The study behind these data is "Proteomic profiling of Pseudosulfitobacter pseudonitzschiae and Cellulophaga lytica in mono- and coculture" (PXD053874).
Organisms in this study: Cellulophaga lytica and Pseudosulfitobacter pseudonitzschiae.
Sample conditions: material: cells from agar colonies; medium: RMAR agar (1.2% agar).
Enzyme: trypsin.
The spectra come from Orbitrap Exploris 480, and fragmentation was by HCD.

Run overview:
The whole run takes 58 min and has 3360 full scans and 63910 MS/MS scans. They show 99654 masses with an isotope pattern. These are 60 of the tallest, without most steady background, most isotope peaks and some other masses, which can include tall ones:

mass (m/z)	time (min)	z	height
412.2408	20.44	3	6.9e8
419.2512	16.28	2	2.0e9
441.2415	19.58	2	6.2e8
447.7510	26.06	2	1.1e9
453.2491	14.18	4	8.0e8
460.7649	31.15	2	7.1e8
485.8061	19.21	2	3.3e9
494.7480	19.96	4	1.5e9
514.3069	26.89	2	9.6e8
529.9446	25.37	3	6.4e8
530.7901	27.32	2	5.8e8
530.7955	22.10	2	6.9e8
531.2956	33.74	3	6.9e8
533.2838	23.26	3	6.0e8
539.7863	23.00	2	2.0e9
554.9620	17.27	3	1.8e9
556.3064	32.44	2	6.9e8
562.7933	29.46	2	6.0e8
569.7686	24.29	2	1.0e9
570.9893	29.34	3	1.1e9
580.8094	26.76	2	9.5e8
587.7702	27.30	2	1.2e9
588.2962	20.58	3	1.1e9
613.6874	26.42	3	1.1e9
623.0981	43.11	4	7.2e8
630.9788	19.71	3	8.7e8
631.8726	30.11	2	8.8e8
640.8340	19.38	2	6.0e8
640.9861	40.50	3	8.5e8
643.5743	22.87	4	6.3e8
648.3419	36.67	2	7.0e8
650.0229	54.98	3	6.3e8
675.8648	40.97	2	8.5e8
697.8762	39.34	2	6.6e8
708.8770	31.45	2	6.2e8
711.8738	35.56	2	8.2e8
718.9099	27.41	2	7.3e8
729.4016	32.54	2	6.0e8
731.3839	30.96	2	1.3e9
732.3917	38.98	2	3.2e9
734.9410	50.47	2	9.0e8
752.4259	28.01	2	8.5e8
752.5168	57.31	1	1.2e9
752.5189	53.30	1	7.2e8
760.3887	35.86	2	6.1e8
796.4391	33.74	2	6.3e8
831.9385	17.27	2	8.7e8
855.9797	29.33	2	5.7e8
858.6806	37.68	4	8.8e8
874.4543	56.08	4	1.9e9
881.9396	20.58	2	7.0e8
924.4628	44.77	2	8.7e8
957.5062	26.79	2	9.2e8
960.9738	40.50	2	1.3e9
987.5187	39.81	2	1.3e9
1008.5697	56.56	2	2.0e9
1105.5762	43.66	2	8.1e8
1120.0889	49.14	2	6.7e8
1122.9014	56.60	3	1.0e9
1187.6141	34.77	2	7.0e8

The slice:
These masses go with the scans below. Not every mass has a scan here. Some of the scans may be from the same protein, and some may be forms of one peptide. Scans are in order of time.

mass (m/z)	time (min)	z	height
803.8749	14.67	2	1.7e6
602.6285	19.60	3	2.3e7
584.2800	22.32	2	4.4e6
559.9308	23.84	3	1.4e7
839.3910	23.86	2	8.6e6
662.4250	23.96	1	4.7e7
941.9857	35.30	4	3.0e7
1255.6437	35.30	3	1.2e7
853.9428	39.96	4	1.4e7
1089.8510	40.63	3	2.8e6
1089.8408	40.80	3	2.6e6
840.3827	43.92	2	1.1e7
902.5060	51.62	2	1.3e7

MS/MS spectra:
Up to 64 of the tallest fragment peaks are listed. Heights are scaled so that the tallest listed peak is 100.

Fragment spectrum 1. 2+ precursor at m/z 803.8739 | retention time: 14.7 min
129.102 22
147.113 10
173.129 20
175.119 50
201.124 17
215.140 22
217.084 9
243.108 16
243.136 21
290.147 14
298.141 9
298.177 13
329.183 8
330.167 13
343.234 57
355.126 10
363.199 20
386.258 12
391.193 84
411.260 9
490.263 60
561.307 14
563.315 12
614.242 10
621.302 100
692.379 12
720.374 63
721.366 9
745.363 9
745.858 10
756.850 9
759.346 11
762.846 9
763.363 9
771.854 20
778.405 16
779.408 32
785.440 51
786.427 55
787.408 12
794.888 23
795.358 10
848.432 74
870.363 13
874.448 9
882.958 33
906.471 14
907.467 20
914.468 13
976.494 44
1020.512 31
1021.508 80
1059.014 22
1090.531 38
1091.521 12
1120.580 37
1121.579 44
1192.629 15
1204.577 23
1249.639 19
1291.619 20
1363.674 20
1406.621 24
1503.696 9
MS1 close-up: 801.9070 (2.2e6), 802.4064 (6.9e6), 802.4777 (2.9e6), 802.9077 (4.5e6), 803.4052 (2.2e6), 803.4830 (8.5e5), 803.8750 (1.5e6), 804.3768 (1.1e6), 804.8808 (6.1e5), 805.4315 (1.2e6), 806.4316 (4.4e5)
Fragment ions: 175.119 is y(1) | 290.147 is y(2) | 391.193 is y(3) | 490.263 is y(4) | 621.302 is y(5) | 720.374 is y(6) | 848.432 is y(7) | 976.494 is y(8) | 1090.531 is y(9) | 1204.577 is y(10) | 1291.619 is y(11) | 1406.621 is y(12) | 201.124 is b(2) | 298.141 is b(3)-H2O | 614.242 is b(6)-NH3 | 870.363 is b(8)-NH3 | 173.129 is a(2) | 794.888 is precursor-H2O(2+) | 795.358 is precursor-NH3(2+) | 217.084 is int. TD | 243.108 is int. NQ
Match: VTDSNNQQVMVTDR (prob. 90%)
Another precursor seems to contribute: LENGAVNQSQSLSTR, charge 2, m/z 802.41; its peaks: 243.136 is b(2) | 363.199 is y(3) | 563.315 is y(5) | 778.405 is y(7) | 906.471 is y(8) | 1020.512 is y(9)

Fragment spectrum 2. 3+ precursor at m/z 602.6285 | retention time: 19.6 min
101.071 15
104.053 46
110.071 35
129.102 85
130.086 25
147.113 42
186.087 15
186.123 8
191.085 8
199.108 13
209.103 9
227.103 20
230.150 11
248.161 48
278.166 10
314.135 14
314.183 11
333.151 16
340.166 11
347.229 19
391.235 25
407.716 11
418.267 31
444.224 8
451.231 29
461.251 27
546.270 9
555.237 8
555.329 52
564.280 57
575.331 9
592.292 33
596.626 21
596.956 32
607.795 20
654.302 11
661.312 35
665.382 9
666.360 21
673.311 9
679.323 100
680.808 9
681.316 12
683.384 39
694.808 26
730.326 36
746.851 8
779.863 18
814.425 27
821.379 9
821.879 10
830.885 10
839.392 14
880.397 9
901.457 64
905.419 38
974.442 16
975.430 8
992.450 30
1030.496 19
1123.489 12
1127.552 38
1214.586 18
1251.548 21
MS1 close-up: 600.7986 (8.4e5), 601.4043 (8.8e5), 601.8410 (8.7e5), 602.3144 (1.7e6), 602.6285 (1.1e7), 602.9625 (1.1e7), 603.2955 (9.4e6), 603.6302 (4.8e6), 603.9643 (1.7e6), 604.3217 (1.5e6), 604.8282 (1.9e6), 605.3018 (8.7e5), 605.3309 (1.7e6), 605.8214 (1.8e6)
Fragment ions: 147.113 is y(1) | 248.161 is y(2) | 347.229 is y(3) | 418.267 is y(4) | 555.329 is y(5) | 278.166 is y(5)(2+) | 683.384 is y(6) | 814.425 is y(7) | 407.716 is y(7)(2+) | 901.457 is y(8) | 451.231 is y(8)(2+) | 1030.496 is y(9) | 1127.552 is y(10) | 564.280 is y(10)(2+) | 1214.586 is y(11) | 607.795 is y(11)(2+) | 673.311 is y(12)(2+) | 746.851 is y(13)(2+) | 839.392 is y(15)(2+) | 186.123 is b(2) | 314.183 is b(3) | 461.251 is b(4) | 592.292 is b(5) | 679.323 is b(6) | 340.166 is b(6)(2+) | 905.419 is b(8) | 992.450 is b(9) | 1123.489 is b(10) | 1251.548 is b(11) | 694.808 is b(12)(2+) | 730.326 is b(13)(2+) | 779.863 is b(14)(2+) | 129.102 is y(1)-H2O | 130.086 is y(1)-NH3 | 230.150 is y(2)-H2O | 666.360 is y(6)-NH3 | 830.885 is y(15)-NH3(2+) | 444.224 is b(4)-NH3 | 661.312 is b(6)-H2O | 974.442 is b(9)-H2O | 975.430 is b(9)-NH3 | 821.379 is b(15)-H2O(2+) | 821.879 is b(15)-NH3(2+) | 596.626 is precursor-H2O(3+) | 596.956 is precursor-NH3(3+) | 186.087 is int. GQ | 199.108 is int. PE-CO | 209.103 is int. HA | 227.103 is int. PE | 314.135 is int. SPE | 101.071 is imm. Q | 104.053 is imm. M | 110.071 is imm. H
Match: KGQFMSPESMQHAVTK (prob. 99%)

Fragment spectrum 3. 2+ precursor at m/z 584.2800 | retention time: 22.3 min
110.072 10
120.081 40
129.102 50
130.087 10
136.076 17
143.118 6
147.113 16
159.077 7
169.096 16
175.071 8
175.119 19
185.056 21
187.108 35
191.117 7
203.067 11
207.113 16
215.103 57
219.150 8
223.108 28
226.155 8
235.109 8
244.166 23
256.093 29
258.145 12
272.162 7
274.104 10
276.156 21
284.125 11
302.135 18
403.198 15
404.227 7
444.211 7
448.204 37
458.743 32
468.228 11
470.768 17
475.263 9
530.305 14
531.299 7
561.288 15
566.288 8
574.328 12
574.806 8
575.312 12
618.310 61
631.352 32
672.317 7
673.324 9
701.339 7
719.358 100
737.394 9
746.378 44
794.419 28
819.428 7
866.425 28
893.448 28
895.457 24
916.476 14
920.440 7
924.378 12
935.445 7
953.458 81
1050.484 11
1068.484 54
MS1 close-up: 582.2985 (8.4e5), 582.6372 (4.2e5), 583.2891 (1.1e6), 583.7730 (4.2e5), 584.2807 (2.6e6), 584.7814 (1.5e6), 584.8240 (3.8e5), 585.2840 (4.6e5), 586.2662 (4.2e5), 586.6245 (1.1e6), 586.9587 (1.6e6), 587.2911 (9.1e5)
Fragment ions: 147.113 is y(1) | 276.156 is y(2) | 448.204 is y(4) | 561.288 is y(5) | 618.310 is y(6) | 719.358 is y(7) | 866.425 is y(8) | 953.458 is y(9) | 1068.484 is y(10) | 215.103 is b(2) | 302.135 is b(3) | 129.102 is y(1)-H2O | 130.087 is y(1)-NH3 | 258.145 is y(2)-H2O | 935.445 is y(9)-H2O | 468.228 is y(9)-H2O(2+) | 1050.484 is y(10)-H2O | 284.125 is b(3)-H2O | 187.108 is a(2) | 159.077 is int. TG | 175.071 is int. DS-CO | 185.056 is int. DS-H2O | 203.067 is int. DS | 207.113 is int. SF-CO | 235.109 is int. SF | 272.162 is int. TGI | 120.081 is imm. F
Match: VDSFTGIGDEK (prob. 99%)

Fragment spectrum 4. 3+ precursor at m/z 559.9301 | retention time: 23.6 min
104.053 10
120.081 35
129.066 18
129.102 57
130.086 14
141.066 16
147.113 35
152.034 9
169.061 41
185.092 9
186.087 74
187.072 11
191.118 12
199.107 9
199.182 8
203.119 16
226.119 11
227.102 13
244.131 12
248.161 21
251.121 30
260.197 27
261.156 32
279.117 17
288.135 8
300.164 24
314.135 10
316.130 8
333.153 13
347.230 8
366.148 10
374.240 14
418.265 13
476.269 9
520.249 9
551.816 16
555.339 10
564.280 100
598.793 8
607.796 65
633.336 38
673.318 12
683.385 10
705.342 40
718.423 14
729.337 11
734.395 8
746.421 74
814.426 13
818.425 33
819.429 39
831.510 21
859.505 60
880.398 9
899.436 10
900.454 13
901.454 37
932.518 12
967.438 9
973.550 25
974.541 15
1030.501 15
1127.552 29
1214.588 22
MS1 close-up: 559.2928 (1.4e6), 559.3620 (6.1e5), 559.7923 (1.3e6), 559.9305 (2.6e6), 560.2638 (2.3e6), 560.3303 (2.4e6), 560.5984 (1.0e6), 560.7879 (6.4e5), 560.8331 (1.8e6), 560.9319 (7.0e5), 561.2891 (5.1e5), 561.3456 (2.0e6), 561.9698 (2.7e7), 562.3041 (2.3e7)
Compared with scan 2, the neutral mass is about 128.10 Da lighter. Shared peaks include scan 2's y(7), y(8), y(9), y(10), y(10)(2+), y(11), y(11)(2+) and y(12)(2+). Shifted by that mass: that scan's b(3) to 186.087 (b(2) here), b(4) to 333.153 (b(3) here).
Fragment ions: 147.113 is y(1) | 248.161 is y(2) | 347.230 is y(3) | 418.265 is y(4) | 683.385 is y(6) | 814.426 is y(7) | 901.454 is y(8) | 1030.501 is y(9) | 1127.552 is y(10) | 564.280 is y(10)(2+) | 1214.588 is y(11) | 607.796 is y(11)(2+) | 673.318 is y(12)(2+) | 186.087 is b(2) | 333.153 is b(3) | 129.102 is y(1)-H2O | 130.086 is y(1)-NH3 | 598.793 is y(11)-H2O(2+) | 169.061 is b(2)-NH3 | 316.130 is b(3)-NH3 | 185.092 is int. SP | 199.107 is int. PE-CO | 227.102 is int. PE | 251.121 is int. FM-CO | 279.117 is int. FM | 314.135 is int. SPE | 366.148 is int. FMS | 104.053 is imm. M | 120.081 is imm. F
Match: GQFMSPESMQHAVTK (prob. 99%)

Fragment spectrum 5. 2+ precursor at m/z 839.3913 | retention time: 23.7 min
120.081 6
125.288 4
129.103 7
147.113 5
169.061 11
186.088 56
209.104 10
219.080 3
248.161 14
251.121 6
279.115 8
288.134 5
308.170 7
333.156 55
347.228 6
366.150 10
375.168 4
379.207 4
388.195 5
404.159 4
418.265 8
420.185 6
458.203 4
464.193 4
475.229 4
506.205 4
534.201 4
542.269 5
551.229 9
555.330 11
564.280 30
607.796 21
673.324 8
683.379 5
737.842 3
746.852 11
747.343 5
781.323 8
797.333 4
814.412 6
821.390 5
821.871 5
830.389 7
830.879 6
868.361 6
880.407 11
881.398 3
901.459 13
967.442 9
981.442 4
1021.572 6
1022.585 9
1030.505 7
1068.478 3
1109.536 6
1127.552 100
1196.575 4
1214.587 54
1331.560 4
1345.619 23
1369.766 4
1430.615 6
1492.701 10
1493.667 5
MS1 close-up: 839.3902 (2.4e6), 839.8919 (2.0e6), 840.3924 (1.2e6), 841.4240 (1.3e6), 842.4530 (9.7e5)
The same neutral mass as scan 4, in a different charge state and at about the same time. Shared peaks include scan 4's y(7), y(8), y(9), y(10), y(10)(2+), y(11), y(11)(2+) and y(12)(2+).
Fragment ions: 147.113 is y(1) | 248.161 is y(2) | 347.228 is y(3) | 418.265 is y(4) | 555.330 is y(5) | 683.379 is y(6) | 814.412 is y(7) | 901.459 is y(8) | 1030.505 is y(9) | 1127.552 is y(10) | 564.280 is y(10)(2+) | 1214.587 is y(11) | 607.796 is y(11)(2+) | 1345.619 is y(12) | 673.324 is y(12)(2+) | 1492.701 is y(13) | 746.852 is y(13)(2+) | 186.088 is b(2) | 333.156 is b(3) | 464.193 is b(4) | 551.229 is b(5) | 1331.560 is b(12) | 1430.615 is b(13) | 129.103 is y(1)-H2O | 1109.536 is y(10)-H2O | 1196.575 is y(11)-H2O | 737.842 is y(13)-H2O(2+) | 169.061 is b(2)-NH3 | 534.201 is b(5)-NH3 | 830.389 is precursor-H2O(2+) | 830.879 is precursor-NH3(2+) | 209.104 is int. HA | 219.080 is int. MS | 251.121 is int. FM-CO | 279.115 is int. FM | 308.170 is int. HAV | 366.150 is int. FMS | 120.081 is imm. F
Match: GQFMSPESMQHAVTK (prob. 99%)

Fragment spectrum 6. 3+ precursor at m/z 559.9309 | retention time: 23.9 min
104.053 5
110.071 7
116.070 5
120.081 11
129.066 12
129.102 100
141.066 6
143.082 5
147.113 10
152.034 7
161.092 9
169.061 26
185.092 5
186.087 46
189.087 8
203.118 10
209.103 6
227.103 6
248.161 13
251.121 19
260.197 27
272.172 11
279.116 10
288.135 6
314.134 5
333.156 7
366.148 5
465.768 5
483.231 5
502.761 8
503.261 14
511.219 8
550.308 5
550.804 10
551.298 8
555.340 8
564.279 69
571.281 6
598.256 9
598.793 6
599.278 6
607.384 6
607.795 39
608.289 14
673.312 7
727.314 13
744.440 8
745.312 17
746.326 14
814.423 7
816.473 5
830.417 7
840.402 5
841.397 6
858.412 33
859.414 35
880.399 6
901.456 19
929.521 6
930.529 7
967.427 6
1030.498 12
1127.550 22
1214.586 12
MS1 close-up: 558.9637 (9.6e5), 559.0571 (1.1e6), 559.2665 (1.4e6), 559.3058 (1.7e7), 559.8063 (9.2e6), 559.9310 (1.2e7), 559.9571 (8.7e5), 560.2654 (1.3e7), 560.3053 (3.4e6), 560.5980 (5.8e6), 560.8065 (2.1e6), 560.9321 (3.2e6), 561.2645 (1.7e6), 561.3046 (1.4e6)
Same precursor as scan 4 and at about the same time. Shared peaks include that scan's y(7), y(8), y(9), y(10), y(10)(2+), y(11), y(11)(2+) and y(12)(2+).
Fragment ions: 147.113 is y(1) | 248.161 is y(2) | 814.423 is y(7) | 901.456 is y(8) | 1030.498 is y(9) | 1127.550 is y(10) | 564.279 is y(10)(2+) | 1214.586 is y(11) | 607.795 is y(11)(2+) | 673.312 is y(12)(2+) | 186.087 is b(2) | 333.156 is b(3) | 129.102 is y(1)-H2O | 116.070 is y(2)-NH3(2+) | 598.793 is y(11)-H2O(2+) | 599.278 is y(11)-NH3(2+) | 169.061 is b(2)-NH3 | 314.134 is int. SPE | 366.148 is int. FMS | 104.053 is imm. M | 110.071 is imm. H | 120.081 is imm. F
Match: GQFMSPESMQHAVTK (prob. 99%)

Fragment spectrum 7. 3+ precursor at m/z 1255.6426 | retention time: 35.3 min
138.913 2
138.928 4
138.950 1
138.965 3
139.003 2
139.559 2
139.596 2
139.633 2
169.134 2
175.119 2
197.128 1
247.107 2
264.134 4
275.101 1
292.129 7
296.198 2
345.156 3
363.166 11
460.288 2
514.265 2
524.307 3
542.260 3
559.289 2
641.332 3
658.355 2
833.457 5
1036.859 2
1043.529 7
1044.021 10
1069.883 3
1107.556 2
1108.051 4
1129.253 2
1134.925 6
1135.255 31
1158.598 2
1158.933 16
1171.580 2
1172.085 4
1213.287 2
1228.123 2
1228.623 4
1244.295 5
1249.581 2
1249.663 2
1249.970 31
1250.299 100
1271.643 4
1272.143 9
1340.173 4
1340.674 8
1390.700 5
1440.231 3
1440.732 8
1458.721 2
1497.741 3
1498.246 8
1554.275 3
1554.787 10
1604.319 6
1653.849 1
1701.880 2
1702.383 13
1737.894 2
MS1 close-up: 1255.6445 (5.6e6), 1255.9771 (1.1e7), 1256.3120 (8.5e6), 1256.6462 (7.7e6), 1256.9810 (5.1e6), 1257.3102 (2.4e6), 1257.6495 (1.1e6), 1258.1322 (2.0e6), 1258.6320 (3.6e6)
Fragment ions: 175.119 is y(1) | 460.288 is y(4) | 833.457 is y(7) | 1043.529 is y(20)(2+) | 1107.556 is y(21)(2+) | 1171.580 is y(22)(2+) | 1228.123 is y(23)(2+) | 1271.643 is y(24)(2+) | 1340.173 is y(25)(2+) | 1390.700 is y(26)(2+) | 1440.231 is y(27)(2+) | 1497.741 is y(28)(2+) | 1554.275 is y(29)(2+) | 1701.880 is y(32)(2+) | 1134.925 is y(32)(3+) | 1158.598 is y(33)(3+) | 292.129 is b(2) | 363.166 is b(3) | 559.289 is b(5) | 658.355 is b(6) | 514.265 is y(9)-H2O(2+) | 1554.787 is y(15)-H2O | 275.101 is b(2)-NH3 | 345.156 is b(3)-H2O | 542.260 is b(5)-NH3 | 641.332 is b(6)-NH3 | 264.134 is a(2) | 1249.970 is precursor-NH3(3+) | 296.198 is int. PVV | 524.307 is int. PVVLD | 1108.051 is y(21)(2+)+i | 1172.085 is y(22)(2+)+i | 1228.623 is y(23)(2+)+i | 1250.299 is precursor-NH3(3+)+i | 1272.143 is y(24)(2+)+i | 1340.674 is y(25)(2+)+i | 1440.732 is y(27)(2+)+i | 1498.246 is y(28)(2+)+i
Match: QYAPVVLDVTHSLQQPNQSSGVTGGRPDMIETIAR (prob. 90%)

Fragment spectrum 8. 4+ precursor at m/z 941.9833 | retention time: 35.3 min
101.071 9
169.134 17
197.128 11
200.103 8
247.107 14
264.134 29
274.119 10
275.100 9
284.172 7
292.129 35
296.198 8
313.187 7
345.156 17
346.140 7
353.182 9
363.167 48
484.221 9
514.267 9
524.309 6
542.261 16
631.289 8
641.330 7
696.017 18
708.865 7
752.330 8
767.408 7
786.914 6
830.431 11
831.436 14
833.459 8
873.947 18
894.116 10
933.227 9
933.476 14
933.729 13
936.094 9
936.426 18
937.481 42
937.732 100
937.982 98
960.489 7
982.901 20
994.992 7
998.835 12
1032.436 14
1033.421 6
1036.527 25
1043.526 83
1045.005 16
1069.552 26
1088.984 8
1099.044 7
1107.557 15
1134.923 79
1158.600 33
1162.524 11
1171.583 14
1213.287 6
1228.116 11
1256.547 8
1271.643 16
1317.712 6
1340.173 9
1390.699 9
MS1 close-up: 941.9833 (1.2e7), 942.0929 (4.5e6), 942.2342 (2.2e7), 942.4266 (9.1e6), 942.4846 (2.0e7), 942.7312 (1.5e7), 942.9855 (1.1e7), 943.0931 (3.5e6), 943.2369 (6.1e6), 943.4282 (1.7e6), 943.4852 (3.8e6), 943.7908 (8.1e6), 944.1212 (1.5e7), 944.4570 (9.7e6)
Same neutral mass as scan 7, in a different charge state and at about the same time. Recurring here: scan 7's y(21)(2+), y(22)(2+), y(23)(2+), y(24)(2+), y(25)(2+), y(26)(2+), y(32)(3+) and y(33)(3+).
Fragment ions: 833.459 is y(7) | 708.865 is y(13)(2+) | 786.914 is y(15)(2+) | 830.431 is y(16)(2+) | 873.947 is y(17)(2+) | 937.982 is y(18)(2+) | 994.992 is y(19)(2+) | 1043.526 is y(20)(2+) | 696.017 is y(20)(3+) | 1107.557 is y(21)(2+) | 1171.583 is y(22)(2+) | 1228.116 is y(23)(2+) | 1271.643 is y(24)(2+) | 1340.173 is y(25)(2+) | 1390.699 is y(26)(2+) | 960.489 is y(27)(3+) | 998.835 is y(28)(3+) | 1036.527 is y(29)(3+) | 1069.552 is y(30)(3+) | 1134.923 is y(32)(3+) | 1158.600 is y(33)(3+) | 292.129 is b(2) | 363.167 is b(3) | 514.267 is y(9)-H2O(2+) | 1099.044 is y(21)-NH3(2+) | 274.119 is b(2)-H2O | 275.100 is b(2)-NH3 | 345.156 is b(3)-H2O | 346.140 is b(3)-NH3 | 542.261 is b(5)-NH3 | 641.330 is b(6)-NH3 | 767.408 is b(14)-H2O(2+) | 831.436 is b(15)-H2O(2+) | 101.071 is a(1) | 264.134 is a(2) | 937.481 is precursor-H2O(4+) | 937.732 is precursor-NH3(4+) | 169.134 is int. PV-CO | 197.128 is int. PV | 296.198 is int. PVV | 524.309 is int. PVVLD
Match: QYAPVVLDVTHSLQQPNQSSGVTGGRPDMIETIAR (prob. 99%)

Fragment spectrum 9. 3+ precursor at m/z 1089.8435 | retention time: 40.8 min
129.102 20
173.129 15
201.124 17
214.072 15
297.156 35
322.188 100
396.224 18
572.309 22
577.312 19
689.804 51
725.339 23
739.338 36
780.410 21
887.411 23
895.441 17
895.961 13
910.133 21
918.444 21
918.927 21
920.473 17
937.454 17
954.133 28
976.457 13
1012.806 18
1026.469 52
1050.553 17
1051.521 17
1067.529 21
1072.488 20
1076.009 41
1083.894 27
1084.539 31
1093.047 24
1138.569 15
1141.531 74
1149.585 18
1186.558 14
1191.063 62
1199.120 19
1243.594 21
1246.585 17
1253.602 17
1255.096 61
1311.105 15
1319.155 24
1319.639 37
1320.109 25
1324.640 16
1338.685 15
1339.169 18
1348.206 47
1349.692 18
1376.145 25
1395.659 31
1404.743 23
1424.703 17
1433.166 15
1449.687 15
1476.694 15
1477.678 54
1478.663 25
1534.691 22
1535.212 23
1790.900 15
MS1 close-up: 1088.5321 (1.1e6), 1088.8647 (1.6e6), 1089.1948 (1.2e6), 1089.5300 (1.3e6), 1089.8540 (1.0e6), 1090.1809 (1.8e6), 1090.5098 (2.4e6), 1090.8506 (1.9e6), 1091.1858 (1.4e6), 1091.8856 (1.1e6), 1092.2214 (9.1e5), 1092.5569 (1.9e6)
Fragment ions: 322.188 is y(2) | 780.410 is y(6) | 895.441 is y(7) | 1186.558 is y(9) | 1243.594 is y(10) | 918.444 is y(15)(2+) | 1026.469 is y(17)(2+) | 1076.009 is y(18)(2+) | 1141.531 is y(19)(2+) | 1191.063 is y(20)(2+) | 1255.096 is y(21)(2+) | 1376.145 is y(23)(2+) | 1433.166 is y(24)(2+) | 1476.694 is y(25)(2+) | 201.124 is b(2) | 1246.585 is y(21)-NH3(2+) | 173.129 is a(2)
Match: VTDSNNQQVMVTDRGTMFGYQDMIVDFR (prob. 90%)

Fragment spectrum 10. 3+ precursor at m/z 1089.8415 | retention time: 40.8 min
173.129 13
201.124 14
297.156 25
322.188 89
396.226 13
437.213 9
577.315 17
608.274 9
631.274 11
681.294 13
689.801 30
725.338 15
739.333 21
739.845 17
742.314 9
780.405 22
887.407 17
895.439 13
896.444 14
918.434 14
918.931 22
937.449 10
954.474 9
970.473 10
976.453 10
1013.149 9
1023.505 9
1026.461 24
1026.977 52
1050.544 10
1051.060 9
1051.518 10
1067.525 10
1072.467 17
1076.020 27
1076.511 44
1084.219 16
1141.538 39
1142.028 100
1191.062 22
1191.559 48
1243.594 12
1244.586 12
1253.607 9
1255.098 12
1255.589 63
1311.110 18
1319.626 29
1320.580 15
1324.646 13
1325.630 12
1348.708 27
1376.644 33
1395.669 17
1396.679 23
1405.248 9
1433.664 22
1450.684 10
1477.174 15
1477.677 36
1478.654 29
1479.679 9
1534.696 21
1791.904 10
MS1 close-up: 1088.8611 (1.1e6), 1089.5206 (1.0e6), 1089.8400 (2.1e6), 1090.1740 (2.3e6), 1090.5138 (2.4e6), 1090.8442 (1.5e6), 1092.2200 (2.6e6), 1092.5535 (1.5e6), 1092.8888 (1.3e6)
The same precursor as scan 9 and at about the same time. Recurring here: scan 9's y(7), y(10), y(15)(2+), y(17)(2+), y(18)(2+), y(19)(2+), y(20)(2+) and y(21)(2+).
Fragment ions: 322.188 is y(2) | 437.213 is y(3) | 780.405 is y(6) | 895.439 is y(7) | 1023.505 is y(8) | 1243.594 is y(10) | 918.434 is y(15)(2+) | 1026.461 is y(17)(2+) | 1076.020 is y(18)(2+) | 1141.538 is y(19)(2+) | 1191.062 is y(20)(2+) | 1255.098 is y(21)(2+) | 201.124 is b(2) | 631.274 is b(6) | 742.314 is b(7)-NH3 | 173.129 is a(2) | 896.444 is y(7)+i | 918.931 is y(15)(2+)+i | 1191.559 is y(20)(2+)+i
Match: VTDSNNQQVMVTDRGTMFGYQDMIVDFR (prob. 99%)

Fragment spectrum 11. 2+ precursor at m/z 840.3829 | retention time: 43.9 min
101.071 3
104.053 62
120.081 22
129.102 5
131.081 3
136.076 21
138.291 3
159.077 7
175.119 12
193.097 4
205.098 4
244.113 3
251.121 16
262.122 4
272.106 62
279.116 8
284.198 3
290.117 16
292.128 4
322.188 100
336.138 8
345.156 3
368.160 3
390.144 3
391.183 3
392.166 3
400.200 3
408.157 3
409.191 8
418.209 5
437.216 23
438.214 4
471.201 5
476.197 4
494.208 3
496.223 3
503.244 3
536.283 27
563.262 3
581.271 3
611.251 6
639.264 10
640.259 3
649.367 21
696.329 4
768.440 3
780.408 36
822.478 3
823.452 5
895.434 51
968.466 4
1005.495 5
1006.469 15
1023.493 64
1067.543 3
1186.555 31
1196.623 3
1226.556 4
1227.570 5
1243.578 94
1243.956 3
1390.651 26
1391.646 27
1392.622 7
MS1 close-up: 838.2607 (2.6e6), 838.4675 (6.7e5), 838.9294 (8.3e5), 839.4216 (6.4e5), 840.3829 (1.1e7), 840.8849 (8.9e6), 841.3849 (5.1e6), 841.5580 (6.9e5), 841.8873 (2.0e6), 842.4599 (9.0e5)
Compared with scan 10, the neutral mass is about 1587.75 Da lighter. Shared peaks include that scan's y(2), y(3), y(6), y(7), y(8) and y(10).
Fragment ions: 175.119 is y(1) | 322.188 is y(2) | 437.216 is y(3) | 536.283 is y(4) | 649.367 is y(5) | 780.408 is y(6) | 895.434 is y(7) | 1023.493 is y(8) | 1186.555 is y(9) | 1243.578 is y(10) | 1390.651 is y(11) | 159.077 is b(2) | 290.117 is b(3) | 494.208 is b(5) | 1006.469 is y(8)-NH3 | 503.244 is y(8)-H2O(2+) | 1226.556 is y(10)-NH3 | 272.106 is b(3)-H2O | 476.197 is b(5)-H2O | 639.264 is b(6)-H2O | 131.081 is a(2) | 262.122 is a(3) | 205.098 is int. FG | 251.121 is int. MF-CO | 279.116 is int. MF | 292.128 is int. YQ | 336.138 is int. MFG | 368.160 is int. FGY | 496.223 is int. FGYQ | 101.071 is imm. Q | 104.053 is imm. M | 120.081 is imm. F | 136.076 is imm. Y | 1227.570 is y(10)-NH3+i | 1391.646 is y(11)+i
Match: GTMFGYQDMIVDFR (prob. 99%)

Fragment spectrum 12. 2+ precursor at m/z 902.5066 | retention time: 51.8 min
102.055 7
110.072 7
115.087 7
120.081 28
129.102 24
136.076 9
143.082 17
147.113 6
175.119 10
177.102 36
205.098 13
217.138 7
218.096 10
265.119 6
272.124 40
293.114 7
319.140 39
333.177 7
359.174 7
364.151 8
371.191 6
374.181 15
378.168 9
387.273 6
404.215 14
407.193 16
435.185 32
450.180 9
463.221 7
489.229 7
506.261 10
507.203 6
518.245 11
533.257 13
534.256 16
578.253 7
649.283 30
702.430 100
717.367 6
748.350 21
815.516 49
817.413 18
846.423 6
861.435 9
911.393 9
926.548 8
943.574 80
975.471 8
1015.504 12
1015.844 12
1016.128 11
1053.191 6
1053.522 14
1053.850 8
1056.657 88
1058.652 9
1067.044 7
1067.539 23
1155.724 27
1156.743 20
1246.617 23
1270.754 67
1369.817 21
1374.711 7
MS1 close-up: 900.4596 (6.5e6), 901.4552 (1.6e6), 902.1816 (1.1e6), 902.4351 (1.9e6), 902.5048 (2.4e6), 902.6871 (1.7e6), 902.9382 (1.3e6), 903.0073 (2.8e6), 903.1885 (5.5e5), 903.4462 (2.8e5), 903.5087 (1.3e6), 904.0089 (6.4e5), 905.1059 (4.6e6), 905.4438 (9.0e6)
Fragment ions: 175.119 is y(1) | 387.273 is y(3) | 702.430 is y(6) | 815.516 is y(7) | 943.574 is y(8) | 1056.657 is y(9) | 1155.724 is y(10) | 1270.754 is y(11) | 1369.817 is y(12) | 143.082 is b(2) | 272.124 is b(3) | 435.185 is b(4) | 534.256 is b(5) | 649.283 is b(6) | 748.350 is b(7) | 861.435 is b(8) | 926.548 is y(8)-NH3 | 115.087 is a(2) | 407.193 is a(4) | 506.261 is a(5) | 265.119 is int. EY-CO | 293.114 is int. EY | 364.151 is int. AEY | 378.168 is int. YVD | 463.221 is int. AEYV | 102.055 is imm. E | 120.081 is imm. F | 136.076 is imm. Y
Match: AAEYVDVLQIPAFLVR (prob. 99%)
Another precursor seems to contribute: GFNMIMDGELDHLPESAFNLKGTIEEAIEAGEK, charge 4, m/z 902.19; its peaks: 147.113 is y(1) | 205.098 is b(2) | 319.140 is b(3) | 333.177 is y(3) | 404.215 is y(4) | 450.180 is b(4) | 533.257 is y(5) | 846.423 is y(8) | 1246.617 is y(12) | 1374.711 is y(13)

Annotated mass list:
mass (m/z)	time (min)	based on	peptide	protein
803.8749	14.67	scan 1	VTDSNNQQVMVTDR	3-deoxy-8-phosphooctulonate synthase (F0RG98)
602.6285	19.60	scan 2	KGQFMSPESMQHAVTK	3-deoxy-8-phosphooctulonate synthase (F0RG98)
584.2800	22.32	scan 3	VDSFTGIGDEK	3-deoxy-8-phosphooctulonate synthase (F0RG98)
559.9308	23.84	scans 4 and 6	GQFMSPESMQHAVTK	3-deoxy-8-phosphooctulonate synthase (F0RG98)
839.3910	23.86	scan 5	GQFMSPESMQHAVTK	3-deoxy-8-phosphooctulonate synthase (F0RG98)
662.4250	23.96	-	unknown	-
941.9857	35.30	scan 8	QYAPVVLDVTHSLQQPNQSSGVTGGRPDMIETIAR	3-deoxy-8-phosphooctulonate synthase (F0RG98)
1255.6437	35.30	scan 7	QYAPVVLDVTHSLQQPNQSSGVTGGRPDMIETIAR	3-deoxy-8-phosphooctulonate synthase (F0RG98)
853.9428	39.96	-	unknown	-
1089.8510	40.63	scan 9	VTDSNNQQVMVTDRGTMFGYQDMIVDFR	3-deoxy-8-phosphooctulonate synthase (F0RG98)
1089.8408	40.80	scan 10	VTDSNNQQVMVTDRGTMFGYQDMIVDFR	3-deoxy-8-phosphooctulonate synthase (F0RG98)
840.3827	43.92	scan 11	GTMFGYQDMIVDFR	3-deoxy-8-phosphooctulonate synthase (F0RG98)
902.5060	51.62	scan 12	AAEYVDVLQIPAFLVR	3-deoxy-8-phosphooctulonate synthase (F0RG98)

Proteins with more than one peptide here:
- Scans 1, 2, 3, 4, 5, 6, 7, 8, 9, 10, 11 and 12: 8 peptides of 3-deoxy-8-phosphooctulonate synthase (Celly_2269, F0RG98). These scans cover residues 64-74, 103-118, 137-180 and 187-221 of its 273 residues.